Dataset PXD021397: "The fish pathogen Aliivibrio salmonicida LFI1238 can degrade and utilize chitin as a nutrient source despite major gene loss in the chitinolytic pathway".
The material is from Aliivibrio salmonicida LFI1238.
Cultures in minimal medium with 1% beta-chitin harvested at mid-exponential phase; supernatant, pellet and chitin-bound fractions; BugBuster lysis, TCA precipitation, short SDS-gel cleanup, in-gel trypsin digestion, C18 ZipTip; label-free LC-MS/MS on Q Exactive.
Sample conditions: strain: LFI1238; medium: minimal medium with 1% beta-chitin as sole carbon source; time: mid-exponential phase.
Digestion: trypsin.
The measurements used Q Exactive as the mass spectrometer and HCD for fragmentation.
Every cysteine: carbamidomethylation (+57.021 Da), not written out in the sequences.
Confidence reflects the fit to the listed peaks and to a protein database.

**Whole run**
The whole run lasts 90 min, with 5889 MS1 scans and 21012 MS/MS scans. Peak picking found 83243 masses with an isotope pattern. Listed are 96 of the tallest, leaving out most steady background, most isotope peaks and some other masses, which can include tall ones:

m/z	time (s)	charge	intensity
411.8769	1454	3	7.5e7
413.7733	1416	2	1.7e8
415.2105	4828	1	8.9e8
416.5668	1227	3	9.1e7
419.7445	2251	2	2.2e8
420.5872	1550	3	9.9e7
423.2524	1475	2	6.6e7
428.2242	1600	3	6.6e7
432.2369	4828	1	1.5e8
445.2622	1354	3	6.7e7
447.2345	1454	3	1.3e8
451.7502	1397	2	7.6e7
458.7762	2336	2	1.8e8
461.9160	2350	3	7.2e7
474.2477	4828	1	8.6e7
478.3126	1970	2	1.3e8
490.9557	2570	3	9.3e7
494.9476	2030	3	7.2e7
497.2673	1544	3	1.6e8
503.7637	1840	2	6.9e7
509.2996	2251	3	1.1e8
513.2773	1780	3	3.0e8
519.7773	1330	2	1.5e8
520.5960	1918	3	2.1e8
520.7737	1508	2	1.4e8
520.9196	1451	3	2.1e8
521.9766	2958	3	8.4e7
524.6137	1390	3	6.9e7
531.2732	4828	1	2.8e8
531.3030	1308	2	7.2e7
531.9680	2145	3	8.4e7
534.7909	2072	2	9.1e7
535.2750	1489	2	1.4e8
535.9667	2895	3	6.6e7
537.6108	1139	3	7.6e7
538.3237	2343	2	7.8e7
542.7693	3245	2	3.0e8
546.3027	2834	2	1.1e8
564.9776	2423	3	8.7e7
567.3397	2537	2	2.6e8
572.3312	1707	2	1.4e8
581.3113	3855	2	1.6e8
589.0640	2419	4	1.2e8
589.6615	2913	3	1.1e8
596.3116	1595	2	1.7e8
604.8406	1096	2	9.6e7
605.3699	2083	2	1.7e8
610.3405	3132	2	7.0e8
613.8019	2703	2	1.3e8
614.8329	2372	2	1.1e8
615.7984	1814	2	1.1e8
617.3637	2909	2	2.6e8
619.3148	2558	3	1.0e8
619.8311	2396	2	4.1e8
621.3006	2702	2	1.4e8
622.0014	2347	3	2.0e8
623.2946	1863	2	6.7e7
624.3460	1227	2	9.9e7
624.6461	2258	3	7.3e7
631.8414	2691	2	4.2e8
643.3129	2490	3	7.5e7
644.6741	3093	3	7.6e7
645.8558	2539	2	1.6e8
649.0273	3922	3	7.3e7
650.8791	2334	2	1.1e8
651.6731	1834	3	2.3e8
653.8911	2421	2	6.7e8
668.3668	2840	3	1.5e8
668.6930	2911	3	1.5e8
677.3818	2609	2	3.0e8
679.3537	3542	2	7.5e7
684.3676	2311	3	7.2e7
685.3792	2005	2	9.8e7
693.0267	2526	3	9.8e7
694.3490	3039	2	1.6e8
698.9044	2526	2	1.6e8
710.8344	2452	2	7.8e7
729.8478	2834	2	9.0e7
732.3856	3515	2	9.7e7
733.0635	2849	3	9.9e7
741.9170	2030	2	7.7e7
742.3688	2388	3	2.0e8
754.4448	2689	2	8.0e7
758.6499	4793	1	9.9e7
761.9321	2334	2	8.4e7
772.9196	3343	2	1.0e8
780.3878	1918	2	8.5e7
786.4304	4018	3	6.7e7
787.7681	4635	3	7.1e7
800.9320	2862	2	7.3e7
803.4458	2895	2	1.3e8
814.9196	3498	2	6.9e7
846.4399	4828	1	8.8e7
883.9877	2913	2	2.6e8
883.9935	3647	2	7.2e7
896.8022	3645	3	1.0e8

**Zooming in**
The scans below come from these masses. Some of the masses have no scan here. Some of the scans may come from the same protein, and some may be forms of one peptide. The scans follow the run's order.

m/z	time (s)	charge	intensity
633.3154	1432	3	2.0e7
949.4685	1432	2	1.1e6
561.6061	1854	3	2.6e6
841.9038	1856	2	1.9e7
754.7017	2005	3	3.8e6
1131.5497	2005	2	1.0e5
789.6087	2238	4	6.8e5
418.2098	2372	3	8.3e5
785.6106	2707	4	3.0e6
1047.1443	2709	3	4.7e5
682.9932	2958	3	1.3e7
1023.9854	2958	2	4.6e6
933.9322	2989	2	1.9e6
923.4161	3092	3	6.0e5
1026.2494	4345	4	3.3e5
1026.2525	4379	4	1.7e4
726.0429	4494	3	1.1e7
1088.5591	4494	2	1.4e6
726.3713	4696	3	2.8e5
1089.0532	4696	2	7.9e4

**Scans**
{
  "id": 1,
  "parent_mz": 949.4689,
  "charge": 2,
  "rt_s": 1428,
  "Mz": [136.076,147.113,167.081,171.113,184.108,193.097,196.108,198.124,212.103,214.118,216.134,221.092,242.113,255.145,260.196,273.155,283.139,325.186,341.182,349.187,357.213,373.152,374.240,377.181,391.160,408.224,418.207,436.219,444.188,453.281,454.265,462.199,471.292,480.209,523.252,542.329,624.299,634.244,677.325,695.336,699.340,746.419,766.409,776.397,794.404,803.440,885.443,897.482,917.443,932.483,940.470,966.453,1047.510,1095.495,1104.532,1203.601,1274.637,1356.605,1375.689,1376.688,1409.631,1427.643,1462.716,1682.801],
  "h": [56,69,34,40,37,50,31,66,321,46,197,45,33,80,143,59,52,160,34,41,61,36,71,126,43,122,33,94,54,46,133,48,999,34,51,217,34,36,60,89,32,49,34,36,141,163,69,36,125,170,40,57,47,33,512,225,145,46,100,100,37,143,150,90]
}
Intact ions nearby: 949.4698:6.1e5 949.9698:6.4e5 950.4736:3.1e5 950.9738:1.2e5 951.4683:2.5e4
Fragment ions: 147.113 y1+ +K | 260.196 y2+ +L | 374.240 y3+ +N | 471.292 y4+ +P | 542.329 y5+ +A | 746.419 y7+ +GF | 803.440 y8+ +G | 932.483 y9+ +E | 1047.510 y10+ +D | 1104.532 y11+ +G | 1203.601 y12+ +V | 1274.637 y13+ +A | 1375.689 y14+ +T | 1462.716 y15+ +S | 1682.801 y17+ +GY | 216.134 b2+ +SK | 273.155 b3+ +G | 436.219 b4+ +Y | 523.252 b5+ +S | 624.299 b6+ +T | 695.336 b7+ +A | 794.404 b8+ +V | 966.453 b10+ +GD | 1095.495 b11+ +E | 1356.605 b14+ +GGF | 1427.643 b15+ +A | 357.213 y3-NH3+ | 453.281 y4-H2O+ | 454.265 y4-NH3+ | 198.124 b2-H2O+ | 255.145 b3-H2O+ | 418.207 b4-H2O+ | 677.325 b7-H2O+ | 776.397 b8-H2O+ | 1409.631 b15-H2O+ | 408.224 a4+ | 766.409 a8+ | 940.470 prec-H2O++ | 171.113 internal-AV | 184.108 internal-PN-CO | 193.097 internal-GY-CO | 212.103 internal-PN | 221.092 internal-GY | 283.139 internal-APN | 325.186 internal-PNL | 349.187 internal-KGY | 391.160 internal-EGGF | 136.076 imm(Y) | 1376.688 y14+ isotope
Sequences that fit:
* SKGYSTAVGDEGGFAPNLK (confidence 99%)
From: Enolase (eno, B6EKL8)

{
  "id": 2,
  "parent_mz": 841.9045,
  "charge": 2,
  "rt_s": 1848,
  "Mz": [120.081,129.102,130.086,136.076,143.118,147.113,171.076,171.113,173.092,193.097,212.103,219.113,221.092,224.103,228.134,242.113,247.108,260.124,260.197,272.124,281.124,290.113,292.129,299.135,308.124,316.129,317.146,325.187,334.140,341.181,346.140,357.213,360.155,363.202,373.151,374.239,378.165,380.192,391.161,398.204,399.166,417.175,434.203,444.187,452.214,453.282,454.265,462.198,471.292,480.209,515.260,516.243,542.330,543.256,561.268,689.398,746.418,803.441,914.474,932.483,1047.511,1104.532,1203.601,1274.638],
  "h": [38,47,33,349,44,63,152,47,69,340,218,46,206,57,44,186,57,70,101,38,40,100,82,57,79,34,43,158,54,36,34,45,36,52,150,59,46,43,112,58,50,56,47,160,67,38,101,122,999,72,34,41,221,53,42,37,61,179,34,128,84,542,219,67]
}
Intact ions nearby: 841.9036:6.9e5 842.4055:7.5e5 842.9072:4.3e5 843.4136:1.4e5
Relative to scan 1, this peptide measures about 215.13 Da lighter. The peaks in common include scan 1's y5+, y7+, y8+, y9+, y10+, y11+, y12+ and y13+. Moved by the same mass: scan 1's b4+ to 221.092 (b2+ here), b5+ to 308.124 (b3+ here), b7+ to 480.209 (b5+ here).
Fragment ions: 147.113 y1+ +K | 260.197 y2+ +L | 374.239 y3+ +N | 471.292 y4+ +P | 542.330 y5+ +A | 689.398 y6+ +F | 746.418 y7+ +G | 803.441 y8+ +G | 932.483 y9+ +E | 1047.511 y10+ +D | 1104.532 y11+ +G | 1203.601 y12+ +V | 1274.638 y13+ +A | 221.092 b2+ +GY | 308.124 b3+ +S | 480.209 b5+ +TA | 129.102 y1-H2O+ | 130.086 y1-NH3+ | 357.213 y3-NH3+ | 453.282 y4-H2O+ | 454.265 y4-NH3+ | 914.474 y9-H2O+ | 290.113 b3-H2O+ | 391.161 b4-H2O+ | 462.198 b5-H2O+ | 561.268 b6-H2O+ | 193.097 a2+ | 452.214 a5+ | 143.118 internal-AV-CO | 171.113 internal-AV | 173.092 internal-TA | 212.103 internal-PN | 219.113 internal-FA | 228.134 internal-NL | 242.113 internal-STA-H2O | 260.124 internal-STA | 272.124 internal-VGD | 325.187 internal-PNL | 120.081 imm(F) | 136.076 imm(Y)
Sequences that fit:
* GYSTAVGDEGGFAPNLK (confidence 99%)
From: Enolase (eno, B6EKL8)

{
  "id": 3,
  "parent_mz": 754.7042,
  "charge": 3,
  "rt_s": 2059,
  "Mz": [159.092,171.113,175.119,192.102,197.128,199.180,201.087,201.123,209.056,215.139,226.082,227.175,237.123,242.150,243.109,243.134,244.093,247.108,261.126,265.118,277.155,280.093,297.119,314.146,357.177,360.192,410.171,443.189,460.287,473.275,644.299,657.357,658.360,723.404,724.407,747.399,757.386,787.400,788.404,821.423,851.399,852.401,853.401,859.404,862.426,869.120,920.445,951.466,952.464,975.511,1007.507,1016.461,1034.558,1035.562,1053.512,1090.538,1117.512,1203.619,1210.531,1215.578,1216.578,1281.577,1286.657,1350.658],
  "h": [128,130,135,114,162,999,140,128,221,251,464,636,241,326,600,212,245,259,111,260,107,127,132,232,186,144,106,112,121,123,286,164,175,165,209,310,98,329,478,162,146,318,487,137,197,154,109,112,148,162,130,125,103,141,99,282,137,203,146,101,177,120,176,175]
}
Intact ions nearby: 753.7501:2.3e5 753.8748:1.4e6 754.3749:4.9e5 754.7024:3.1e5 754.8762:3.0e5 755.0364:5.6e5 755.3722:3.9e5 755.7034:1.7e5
Fragment ions: 460.287 y4+ | 747.399 y7+ +GTE | 862.426 y8+ +D | 975.511 y9+ +L | 1090.538 y10+ +D | 1203.619 y11+ +I | 1350.658 y12+ +M(ox) | 243.109 b2+ +NQ | 314.146 b3+ +A | 443.189 b4+ +E | 201.123 y2-NH3+ | 1286.657 y12-CH4SO+ | 787.400 y14-H2O++ | 226.082 b2-NH3+ | 297.119 b3-NH3+ | 357.177 internal-IDQ
Sequences that fit:
* NQAEIDQIM(ox)IDLDGTENKAK (confidence 99%)
From: Enolase (eno, B6EKL8)

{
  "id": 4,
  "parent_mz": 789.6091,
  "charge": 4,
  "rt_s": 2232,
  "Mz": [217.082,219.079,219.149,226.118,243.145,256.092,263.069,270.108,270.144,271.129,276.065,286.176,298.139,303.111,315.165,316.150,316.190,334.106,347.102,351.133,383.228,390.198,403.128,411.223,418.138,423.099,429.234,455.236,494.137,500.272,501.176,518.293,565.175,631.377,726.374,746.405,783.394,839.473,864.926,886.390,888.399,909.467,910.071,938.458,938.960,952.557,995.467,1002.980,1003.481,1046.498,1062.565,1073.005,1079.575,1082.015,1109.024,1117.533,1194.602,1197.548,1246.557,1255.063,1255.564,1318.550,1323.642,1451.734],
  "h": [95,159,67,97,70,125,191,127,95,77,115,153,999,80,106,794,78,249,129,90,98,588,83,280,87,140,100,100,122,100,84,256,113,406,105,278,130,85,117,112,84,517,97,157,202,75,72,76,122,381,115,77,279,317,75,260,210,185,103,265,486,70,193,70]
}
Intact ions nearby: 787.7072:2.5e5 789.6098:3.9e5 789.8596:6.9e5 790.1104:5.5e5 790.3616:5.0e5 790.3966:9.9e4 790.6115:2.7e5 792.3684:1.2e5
Fragment ions: 390.198 y4+ | 518.293 y5+ +K | 631.377 y6+ +L | 316.190 y6++ | 746.405 y7+ +D | 909.467 y8+ +Y | 455.236 y8++ | 1079.575 y10+ +GI | 1194.602 y11+ +D | 1323.642 y12+ +E | 1451.734 y13+ +K | 726.374 y13++ | 783.394 y14++ +N | 864.926 y15++ +Y | 938.458 y16++ +F | 1002.980 y17++ +E | 1046.498 y18++ +S | 1082.015 y19++ +A | 1117.533 y20++ +A | 1197.548 y21++ +C | 1255.063 y22++ +D | 316.150 b3+ +DVT | 429.234 b4+ +L | 500.272 b5+ +A | 315.165 y3-H2O+ | 1073.005 y19-H2O++ | 1109.024 y20-NH3++ | 1246.557 y22-NH3++ | 298.139 b3-H2O+ | 411.223 b4-H2O+ | 217.082 internal-SE | 219.079 internal-AM(ox) | 243.145 internal-NK | 263.069 internal-M(ox)D | 276.065 internal-DC | 286.176 internal-TLA | 303.111 internal-CAA | 334.106 internal-AM(ox)D | 347.102 internal-DCA | 418.138 internal-DCAA | 423.099 internal-M(ox)DC | 494.137 internal-AM(ox)DC | 938.960 y16++ isotope | 1003.481 y17++ isotope | 1255.564 y22++ isotope
Sequences that fit:
* DVTLAM(ox)DCAASEFYNKEDGIYDLKGEGK (confidence 99%)
From: Enolase (eno, B6EKL8)

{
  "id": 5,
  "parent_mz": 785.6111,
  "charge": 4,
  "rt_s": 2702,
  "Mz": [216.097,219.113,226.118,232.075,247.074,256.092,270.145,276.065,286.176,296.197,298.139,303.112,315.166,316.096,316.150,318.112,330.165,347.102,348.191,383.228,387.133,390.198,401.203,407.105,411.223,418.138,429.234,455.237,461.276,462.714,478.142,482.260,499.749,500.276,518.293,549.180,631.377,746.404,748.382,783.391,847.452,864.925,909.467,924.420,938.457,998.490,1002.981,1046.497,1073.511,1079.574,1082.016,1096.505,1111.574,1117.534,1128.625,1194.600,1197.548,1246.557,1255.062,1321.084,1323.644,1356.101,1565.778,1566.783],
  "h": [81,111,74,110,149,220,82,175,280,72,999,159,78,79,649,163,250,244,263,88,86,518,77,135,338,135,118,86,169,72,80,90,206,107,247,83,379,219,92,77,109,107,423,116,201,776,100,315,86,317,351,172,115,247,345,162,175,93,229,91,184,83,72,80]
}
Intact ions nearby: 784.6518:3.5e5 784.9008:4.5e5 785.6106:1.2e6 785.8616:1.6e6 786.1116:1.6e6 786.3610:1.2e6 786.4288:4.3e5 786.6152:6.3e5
Against scan 4, this peptide measures about 15.99 Da lighter. Recurring here: that scan's y15++, y16++, y17++, y18++, y19++, y20++, y21++ and y22++.
Fragment ions: 390.198 y4+ | 518.293 y5+ +K | 631.377 y6+ +L | 746.404 y7+ +D | 909.467 y8+ +Y | 455.237 y8++ | 1079.574 y10+ +GI | 1194.600 y11+ +D | 1323.644 y12+ +E | 1565.778 y14+ +NK | 783.391 y14++ | 864.925 y15++ +Y | 938.457 y16++ +F | 1002.981 y17++ +E | 1046.497 y18++ +S | 1082.016 y19++ +A | 1117.534 y20++ +A | 1197.548 y21++ +C | 1255.062 y22++ +D | 1356.101 y24++ +AM | 316.150 b3+ +DVT | 429.234 b4+ +L | 500.276 b5+ +A | 315.166 y3-H2O+ | 1073.511 y19-NH3++ | 1246.557 y22-NH3++ | 298.139 b3-H2O+ | 411.223 b4-H2O+ | 482.260 b5-H2O+ | 232.075 internal-CA | 247.074 internal-MD | 276.065 internal-DC | 286.176 internal-TLA | 303.112 internal-CAA | 318.112 internal-AMD | 347.102 internal-DCA | 407.105 internal-MDC | 418.138 internal-DCAA | 478.142 internal-AMDC | 1566.783 y14+ isotope
Sequences that fit:
* DVTLAMDCAASEFYNKEDGIYDLKGEGK (confidence 99%)
From: Enolase (eno, B6EKL8)
Probable second peptide in the scan: SLELPAIVGTNDITK/2 at m/z 785.94, with 330.165 b3+ | 748.382 y7+ | 847.452 y8+ | 1128.625 y11+

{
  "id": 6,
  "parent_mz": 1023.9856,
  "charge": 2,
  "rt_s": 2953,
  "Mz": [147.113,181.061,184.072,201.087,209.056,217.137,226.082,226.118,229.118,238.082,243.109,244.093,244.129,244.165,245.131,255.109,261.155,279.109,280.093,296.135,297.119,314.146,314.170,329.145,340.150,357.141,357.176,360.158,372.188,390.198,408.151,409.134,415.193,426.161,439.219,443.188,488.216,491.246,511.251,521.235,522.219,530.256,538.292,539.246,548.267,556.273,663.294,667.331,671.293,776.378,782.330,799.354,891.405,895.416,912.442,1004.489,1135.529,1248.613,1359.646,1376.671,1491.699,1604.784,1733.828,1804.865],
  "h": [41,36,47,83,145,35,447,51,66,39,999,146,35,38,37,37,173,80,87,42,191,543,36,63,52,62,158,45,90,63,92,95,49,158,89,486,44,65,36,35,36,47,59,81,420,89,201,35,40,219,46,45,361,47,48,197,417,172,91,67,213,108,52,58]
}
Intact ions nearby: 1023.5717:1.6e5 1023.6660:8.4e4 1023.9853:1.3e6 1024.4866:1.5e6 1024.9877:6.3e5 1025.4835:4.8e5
Relative to scan 3, this peptide measures about 215.13 Da lighter. Recurring here: scan 3's b2+, b3+ and b4+. Moved by the same mass: scan 3's y12+ to 1135.529 (y10+ here).
Fragment ions: 147.113 y1+ +K | 261.155 y2+ +N | 390.198 y3+ +E | 491.246 y4+ +T | 548.267 y5+ +G | 663.294 y6+ +D | 776.378 y7+ +L | 891.405 y8+ +D | 1004.489 y9+ +I | 1135.529 y10+ +M | 1248.613 y11+ +I | 1376.671 y12+ +Q | 1491.699 y13+ +D | 1604.784 y14+ +I | 1733.828 y15+ +E | 1804.865 y16+ +A | 243.109 b2+ +NQ | 314.146 b3+ +A | 443.188 b4+ +E | 556.273 b5+ +I | 671.293 b6+ +D | 799.354 b7+ +Q | 912.442 b8+ +I | 244.129 y2-NH3+ | 372.188 y3-H2O+ | 530.256 y5-H2O+ | 1359.646 y12-NH3+ | 226.082 b2-NH3+ | 296.135 b3-H2O+ | 297.119 b3-NH3+ | 426.161 b4-NH3+ | 539.246 b5-NH3+ | 782.330 b7-NH3+ | 895.416 b8-NH3+ | 415.193 a4+ | 201.087 internal-AE | 217.137 internal-IM-CO | 229.118 internal-ID | 244.093 internal-DQ | 245.131 internal-IM | 314.170 internal-AEI | 329.145 internal-QAE | 357.176 internal-IDQ | 360.158 internal-MID | 488.216 internal-DQIM
Sequences that fit:
* NQAEIDQIMIDLDGTENK (confidence 99%)
From: Enolase (eno, B6EKL8)

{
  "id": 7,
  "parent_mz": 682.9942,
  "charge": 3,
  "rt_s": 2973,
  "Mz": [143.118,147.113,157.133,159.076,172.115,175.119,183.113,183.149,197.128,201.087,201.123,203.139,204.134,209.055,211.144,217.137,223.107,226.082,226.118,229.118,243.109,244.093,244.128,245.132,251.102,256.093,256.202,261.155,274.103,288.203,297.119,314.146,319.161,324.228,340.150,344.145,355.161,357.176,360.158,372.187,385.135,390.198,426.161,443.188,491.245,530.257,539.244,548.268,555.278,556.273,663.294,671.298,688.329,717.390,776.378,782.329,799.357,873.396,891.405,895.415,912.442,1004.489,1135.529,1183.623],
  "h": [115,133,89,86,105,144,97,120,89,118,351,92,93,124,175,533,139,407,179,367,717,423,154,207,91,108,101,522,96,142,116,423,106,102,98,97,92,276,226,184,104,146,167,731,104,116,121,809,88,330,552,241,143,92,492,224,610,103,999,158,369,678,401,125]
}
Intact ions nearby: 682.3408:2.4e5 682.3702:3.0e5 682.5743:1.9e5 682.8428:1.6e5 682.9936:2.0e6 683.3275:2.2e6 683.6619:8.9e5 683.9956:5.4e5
Same neutral mass as scan 6, at another charge and at about the same time. Recurring here: scan 6's y3+, y4+, y5+, y6+, y7+, y8+, y9+ and y10+.
Fragment ions: 147.113 y1+ +K | 261.155 y2+ +N | 390.198 y3+ +E | 491.245 y4+ +T | 548.268 y5+ +G | 663.294 y6+ +D | 776.378 y7+ +L | 891.405 y8+ +D | 1004.489 y9+ +I | 1135.529 y10+ +M | 243.109 b2+ +NQ | 314.146 b3+ +A | 443.188 b4+ +E | 556.273 b5+ +I | 671.298 b6+ +D | 799.357 b7+ +Q | 912.442 b8+ +I | 244.128 y2-NH3+ | 372.187 y3-H2O+ | 530.257 y5-H2O+ | 873.396 y8-H2O+ | 226.082 b2-NH3+ | 297.119 b3-NH3+ | 426.161 b4-NH3+ | 539.244 b5-NH3+ | 782.329 b7-NH3+ | 895.415 b8-NH3+ | 159.076 internal-GT | 201.087 internal-AE | 201.123 internal-ID-CO | 217.137 internal-IM-CO | 229.118 internal-ID | 244.093 internal-DQ | 245.132 internal-IM | 256.093 internal-DGT-H2O | 274.103 internal-DGT | 344.145 internal-DLD | 357.176 internal-IDQ | 360.158 internal-MID
Sequences that fit:
* NQAEIDQIMIDLDGTENK (confidence 99%)
From: Enolase (eno, B6EKL8)

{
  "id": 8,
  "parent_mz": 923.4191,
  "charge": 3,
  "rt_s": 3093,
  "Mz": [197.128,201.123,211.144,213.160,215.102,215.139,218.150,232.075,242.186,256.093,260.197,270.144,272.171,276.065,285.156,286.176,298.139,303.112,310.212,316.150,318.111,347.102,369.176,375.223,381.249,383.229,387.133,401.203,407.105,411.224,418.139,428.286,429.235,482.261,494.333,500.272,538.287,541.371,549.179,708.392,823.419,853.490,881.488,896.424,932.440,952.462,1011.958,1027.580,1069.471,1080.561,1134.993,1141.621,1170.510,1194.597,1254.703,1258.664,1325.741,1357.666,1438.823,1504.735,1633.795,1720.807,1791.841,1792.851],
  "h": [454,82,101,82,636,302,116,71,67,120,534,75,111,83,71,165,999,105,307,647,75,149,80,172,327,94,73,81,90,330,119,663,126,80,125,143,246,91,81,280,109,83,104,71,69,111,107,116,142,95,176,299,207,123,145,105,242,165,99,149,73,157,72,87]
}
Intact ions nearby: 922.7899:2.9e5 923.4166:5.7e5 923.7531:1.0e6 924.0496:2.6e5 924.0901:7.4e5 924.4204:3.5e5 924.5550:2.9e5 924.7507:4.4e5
Against scan 5, the neutral mass is about 371.18 Da lighter. Shared peaks include scan 5's b3+, b4+ and b5+. Shifted by that mass: scan 5's y6+ to 260.197 (y2+ here), y7+ to 375.223 (y3+ here), y8+ to 538.287 (y4+ here), y10+ to 708.392 (y6+ here), y11+ to 823.419 (y7+ here).
Fragment ions: 260.197 y2+ +LK | 375.223 y3+ +D | 538.287 y4+ +Y | 708.392 y6+ +GI | 823.419 y7+ +D | 952.462 y8+ +E | 1080.561 y9+ +K | 1194.597 y10+ +N | 1357.666 y11+ +Y | 1504.735 y12+ +F | 1720.807 y14+ +SE | 1791.841 y15+ +A | 896.424 y15++ | 1011.958 y17++ +CA | 1069.471 y18++ +D | 1134.993 y19++ +M | 1170.510 y20++ +A | 215.102 b2+ +DV | 316.150 b3+ +T | 429.235 b4+ +L | 500.272 b5+ +A | 242.186 y2-H2O+ | 298.139 b3-H2O+ | 411.224 b4-H2O+ | 482.261 b5-H2O+ | 197.128 internal-TL-H2O | 201.123 internal-VT | 215.139 internal-TL | 232.075 internal-CA | 276.065 internal-DC | 286.176 internal-TLA | 303.112 internal-CAA | 318.111 internal-AMD | 347.102 internal-DCA | 407.105 internal-MDC | 418.139 internal-DCAA | 1792.851 y15+ isotope
Sequences that fit:
* DVTLAMDCAASEFYNKEDGIYDLK (confidence 99%)
From: Enolase (eno, B6EKL8)
Probable second peptide in the scan: IVPVIAINSAEQALPLAK/2 at m/z 924.05, with 213.160 b2+ | 218.150 y2+ | 310.212 b3+ | 428.286 y4+ | 541.371 y5+ | 1027.580 y10+ | 1141.621 y11+ | 1254.703 y12+ | 1325.741 y13+ | 1438.823 y14+

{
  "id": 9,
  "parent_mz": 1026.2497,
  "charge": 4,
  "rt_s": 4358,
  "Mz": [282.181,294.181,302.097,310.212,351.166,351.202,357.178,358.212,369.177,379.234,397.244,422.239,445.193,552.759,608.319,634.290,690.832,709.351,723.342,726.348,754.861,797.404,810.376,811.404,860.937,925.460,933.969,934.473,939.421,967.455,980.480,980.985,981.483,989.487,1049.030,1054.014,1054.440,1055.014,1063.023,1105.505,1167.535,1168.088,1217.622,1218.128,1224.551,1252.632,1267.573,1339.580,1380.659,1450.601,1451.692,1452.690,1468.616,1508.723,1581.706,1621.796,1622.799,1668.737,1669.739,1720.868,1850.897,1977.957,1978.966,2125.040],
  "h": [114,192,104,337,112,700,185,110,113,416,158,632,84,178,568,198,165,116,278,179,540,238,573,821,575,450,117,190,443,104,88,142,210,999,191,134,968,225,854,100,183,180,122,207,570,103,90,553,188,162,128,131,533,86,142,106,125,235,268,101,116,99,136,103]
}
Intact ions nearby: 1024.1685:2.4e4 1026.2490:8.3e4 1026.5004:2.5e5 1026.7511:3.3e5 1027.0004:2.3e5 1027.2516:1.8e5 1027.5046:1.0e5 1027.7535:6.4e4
Fragment ions: 294.181 y2+ +FK | 351.202 y3+ +G | 422.239 y4+ +A | 608.319 y5+ +W | 723.342 y6+ +D | 810.376 y7+ +S | 939.421 y8+ +E | 1054.440 y9+ +D | 1167.535 y10+ +L | 1224.551 y11+ +G | 1339.580 y12+ +D | 1468.616 y13+ +E | 1581.706 y14+ +I | 1668.737 y15+ +S | 967.455 b8+ | 552.759 b9++ +H | 1267.573 b10+ +Y | 634.290 b10++ | 1380.659 b11+ +L | 690.832 b11++ | 1451.692 b12+ +A | 726.348 b12++ | 1508.723 b13+ +G | 754.861 b13++ | 1621.796 b14+ +L | 811.404 b14++ | 1720.868 b15+ +V | 860.937 b15++ | 925.460 b16++ +E | 1977.957 b17+ +Q | 989.487 b17++ | 2125.040 b18+ +F | 1063.023 b18++ | 1168.088 b20++ +PI | 1217.622 b21++ +V | 1450.601 y13-H2O+ | 980.480 b17-H2O++ | 1054.014 b18-H2O++ | 1252.632 b22-NH3++ | 302.097 internal-EDG | 310.212 internal-PIV | 357.178 internal-VEQ | 358.212 internal-FPI | 397.244 internal-PIVS | 445.193 internal-SIED | 980.985 b17-H2O++ isotope | 981.483 b17-H2O++ 2nd isotope | 1218.128 b21++ isotope | 1452.690 b12+ isotope | 1622.799 b14+ isotope | 1669.739 y15+ isotope | 1978.966 b17+ isotope
Sequences that fit:
* KFTAEEFNHYLAGLVEQFPIVSIEDGLDESDWAGFK (confidence 99%)
From: Enolase (eno, B6EKL8)

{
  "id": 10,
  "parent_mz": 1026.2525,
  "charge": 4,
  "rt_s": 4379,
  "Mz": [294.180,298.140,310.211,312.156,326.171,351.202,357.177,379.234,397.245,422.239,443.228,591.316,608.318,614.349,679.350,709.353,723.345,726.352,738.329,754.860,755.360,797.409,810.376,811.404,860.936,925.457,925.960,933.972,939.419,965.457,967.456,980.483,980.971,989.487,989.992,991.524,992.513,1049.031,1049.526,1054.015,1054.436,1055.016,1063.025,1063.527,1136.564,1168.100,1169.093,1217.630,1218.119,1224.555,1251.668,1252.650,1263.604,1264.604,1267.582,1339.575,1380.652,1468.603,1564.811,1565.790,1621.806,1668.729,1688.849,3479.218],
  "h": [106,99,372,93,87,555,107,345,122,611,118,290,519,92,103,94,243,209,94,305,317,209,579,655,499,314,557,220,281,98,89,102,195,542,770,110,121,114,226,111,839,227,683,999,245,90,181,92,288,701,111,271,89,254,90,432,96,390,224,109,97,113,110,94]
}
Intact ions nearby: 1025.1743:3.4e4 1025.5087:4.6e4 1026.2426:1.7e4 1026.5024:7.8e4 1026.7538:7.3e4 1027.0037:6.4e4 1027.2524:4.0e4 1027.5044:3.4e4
Same precursor as scan 9 and at about the same time. Recurring here: scan 9's y6+, y7+, y8+, y9+, y11+, y12+, y13+ and y15+.
Fragment ions: 294.180 y2+ +FK | 351.202 y3+ +G | 422.239 y4+ +A | 608.318 y5+ +W | 723.345 y6+ +D | 810.376 y7+ +S | 939.419 y8+ +E | 1054.436 y9+ +D | 1224.555 y11+ +GL | 1339.575 y12+ +D | 1468.603 y13+ +E | 1668.729 y15+ +SI | 967.456 b8+ | 1267.582 b10+ +HY | 1380.652 b11+ +L | 726.352 b12++ +A | 754.860 b13++ +G | 1621.806 b14+ +L | 811.404 b14++ | 860.936 b15++ +V | 925.457 b16++ +E | 989.487 b17++ +Q | 1063.025 b18++ +F | 1168.100 b20++ +PI | 1217.630 b21++ +V | 980.483 b17-H2O++ | 980.971 b17-NH3++ | 1054.015 b18-H2O++ | 310.211 internal-PIV | 357.177 internal-VEQ | 397.245 internal-PIVS | 755.360 b13++ isotope | 925.960 b16++ isotope | 989.992 b17++ isotope | 1063.527 b18++ isotope
Sequences that fit:
* KFTAEEFNHYLAGLVEQFPIVSIEDGLDESDWAGFK (confidence 99%)
From: Enolase (eno, B6EKL8)

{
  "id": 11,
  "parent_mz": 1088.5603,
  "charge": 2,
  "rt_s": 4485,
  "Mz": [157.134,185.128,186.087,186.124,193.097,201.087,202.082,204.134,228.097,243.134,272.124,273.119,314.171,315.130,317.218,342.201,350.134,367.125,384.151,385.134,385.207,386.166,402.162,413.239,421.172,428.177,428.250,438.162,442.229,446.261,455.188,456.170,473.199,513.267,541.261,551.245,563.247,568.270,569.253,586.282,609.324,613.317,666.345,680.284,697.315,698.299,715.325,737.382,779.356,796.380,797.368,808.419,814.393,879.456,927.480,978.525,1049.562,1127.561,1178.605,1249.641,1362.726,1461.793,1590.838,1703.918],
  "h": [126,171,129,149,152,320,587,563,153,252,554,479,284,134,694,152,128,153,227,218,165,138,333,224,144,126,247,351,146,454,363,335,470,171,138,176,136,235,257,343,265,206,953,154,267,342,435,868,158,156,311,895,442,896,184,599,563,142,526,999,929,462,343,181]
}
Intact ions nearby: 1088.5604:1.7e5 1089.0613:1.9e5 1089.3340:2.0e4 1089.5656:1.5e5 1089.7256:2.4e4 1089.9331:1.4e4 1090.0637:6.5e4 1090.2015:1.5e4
Fragment ions: 204.134 y2+ +GK | 317.218 y3+ +L | 446.261 y4+ +E | 609.324 y5+ +Y | 666.345 y6+ +G | 737.382 y7+ +A | 808.419 y8+ +A | 879.456 y9+ +A | 978.525 y10+ +V | 1049.562 y11+ +A | 1178.605 y12+ +E | 1249.641 y13+ +A | 1362.726 y14+ +I | 1461.793 y15+ +V | 1590.838 y16+ +E | 1703.918 y17+ +L | 202.082 b2+ +SN | 273.119 b3+ +A | 402.162 b4+ +E | 473.199 b5+ +A | 586.282 b6+ +L | 715.325 b7+ +E | 814.393 b8+ +V | 927.480 b9+ +I | 1127.561 b11+ +AE | 186.124 y2-H2O+ | 428.250 y4-H2O+ | 384.151 b4-H2O+ | 385.134 b4-NH3+ | 455.188 b5-H2O+ | 456.170 b5-NH3+ | 568.270 b6-H2O+ | 569.253 b6-NH3+ | 697.315 b7-H2O+ | 698.299 b7-NH3+ | 796.380 b8-H2O+ | 797.368 b8-NH3+ | 157.134 internal-AL-CO | 185.128 internal-AL | 186.087 internal-NA | 201.087 internal-AE | 243.134 internal-LE | 272.124 internal-AEA | 314.171 internal-EAL | 315.130 internal-NAE | 342.201 internal-LEV | 350.134 internal-GYE | 385.207 internal-AEAL | 386.166 internal-NAEA | 413.239 internal-ALEV | 421.172 internal-AGYE
Sequences that fit:
* SNAEALEVIAEAVAAAGYELGK (confidence 99%)
From: Enolase (eno, B6EKL8)

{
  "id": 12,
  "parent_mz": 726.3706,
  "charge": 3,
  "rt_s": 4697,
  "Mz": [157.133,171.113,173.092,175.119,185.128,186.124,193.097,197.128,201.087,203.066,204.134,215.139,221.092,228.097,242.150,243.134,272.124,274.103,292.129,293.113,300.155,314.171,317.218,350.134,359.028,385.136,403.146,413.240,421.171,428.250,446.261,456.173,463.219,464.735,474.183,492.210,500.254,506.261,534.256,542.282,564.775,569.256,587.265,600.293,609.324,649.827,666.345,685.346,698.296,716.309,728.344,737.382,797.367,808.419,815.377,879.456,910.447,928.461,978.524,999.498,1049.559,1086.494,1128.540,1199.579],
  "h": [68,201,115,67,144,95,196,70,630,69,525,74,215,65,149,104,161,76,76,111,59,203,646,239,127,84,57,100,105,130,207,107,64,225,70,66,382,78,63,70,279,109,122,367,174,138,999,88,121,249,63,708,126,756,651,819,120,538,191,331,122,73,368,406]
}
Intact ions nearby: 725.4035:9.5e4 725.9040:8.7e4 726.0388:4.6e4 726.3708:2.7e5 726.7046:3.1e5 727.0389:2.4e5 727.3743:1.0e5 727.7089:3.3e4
Compared with scan 11, this peptide measures about 0.98 Da heavier. Shared peaks include that scan's y4+, y5+, y6+, y7+, y8+, y9+, y10+ and y11+. Moved by the same mass: that scan's b2+ to 203.066, b3+ to 274.103, b4+ to 403.146, b5+ to 474.183, b6+ to 587.265.
Fragment ions: 204.134 y2+ +GK | 317.218 y3+ +L | 446.261 y4+ +E | 609.324 y5+ +Y | 666.345 y6+ +G | 737.382 y7+ +A | 808.419 y8+ +A | 879.456 y9+ +A | 978.524 y10+ +V | 1049.559 y11+ +A | 203.066 b2+ +SN(deam) | 274.103 b3+ +A | 403.146 b4+ +E | 474.183 b5+ +A | 587.265 b6+ +L | 716.309 b7+ +E | 815.377 b8+ +V | 928.461 b9+ +I | 999.498 b10+ +A | 1128.540 b11+ +E | 1199.579 b12+ +A | 186.124 y2-H2O+ | 428.250 y4-H2O+ | 385.136 b4-H2O+ | 456.173 b5-H2O+ | 569.256 b6-H2O+ | 698.296 b7-H2O+ | 797.367 b8-H2O+ | 910.447 b9-H2O+ | 157.133 internal-AL-CO | 171.113 internal-AV | 173.092 internal-AE-CO | 185.128 internal-AL | 193.097 internal-GY-CO | 201.087 internal-AE | 215.139 internal-LE-CO | 221.092 internal-GY | 242.150 internal-AVA | 243.134 internal-LE | 272.124 internal-AEA | 292.129 internal-AGY | 293.113 internal-YE | 300.155 internal-EAV | 314.171 internal-EAL | 350.134 internal-GYE | 413.240 internal-ALEV | 421.171 internal-AGYE | 463.219 internal-GYEL
Sequences that fit:
* SN(deam)AEALEVIAEAVAAAGYELGK (confidence 98%)
From: Enolase (eno, B6EKL8)

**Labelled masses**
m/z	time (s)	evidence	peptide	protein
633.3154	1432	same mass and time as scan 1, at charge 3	SKGYSTAVGDEGGFAPNLK	eno
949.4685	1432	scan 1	SKGYSTAVGDEGGFAPNLK	eno
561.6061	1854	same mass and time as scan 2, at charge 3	GYSTAVGDEGGFAPNLK	eno
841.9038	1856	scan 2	GYSTAVGDEGGFAPNLK	eno
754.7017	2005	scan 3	NQAEIDQIM(ox)IDLDGTENKAK	eno
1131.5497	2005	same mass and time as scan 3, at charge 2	NQAEIDQIM(ox)IDLDGTENKAK	eno
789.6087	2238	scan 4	DVTLAM(ox)DCAASEFYNKEDGIYDLKGEGK	eno
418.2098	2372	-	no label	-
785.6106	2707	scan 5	DVTLAMDCAASEFYNKEDGIYDLKGEGK	eno
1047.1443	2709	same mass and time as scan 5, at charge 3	DVTLAMDCAASEFYNKEDGIYDLKGEGK	eno
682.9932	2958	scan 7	NQAEIDQIMIDLDGTENK	eno
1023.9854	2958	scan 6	NQAEIDQIMIDLDGTENK	eno
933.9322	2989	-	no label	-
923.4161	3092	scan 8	DVTLAMDCAASEFYNKEDGIYDLK	eno
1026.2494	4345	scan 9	KFTAEEFNHYLAGLVEQFPIVSIEDGLDESDWAGFK	eno
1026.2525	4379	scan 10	KFTAEEFNHYLAGLVEQFPIVSIEDGLDESDWAGFK	eno
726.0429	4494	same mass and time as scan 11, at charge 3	SNAEALEVIAEAVAAAGYELGK	eno
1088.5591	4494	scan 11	SNAEALEVIAEAVAAAGYELGK	eno
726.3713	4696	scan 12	SN(deam)AEALEVIAEAVAAAGYELGK	eno
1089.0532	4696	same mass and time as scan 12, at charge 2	SN(deam)AEALEVIAEAVAAAGYELGK	eno

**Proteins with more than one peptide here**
- Scans 1, 2, 3, 4, 5, 6, 7, 8, 9, 10, 11 and 12: 8 peptides of Enolase (eno, B6EKL8). These scans cover residues 86-105 and 199-303 of its 432 residues.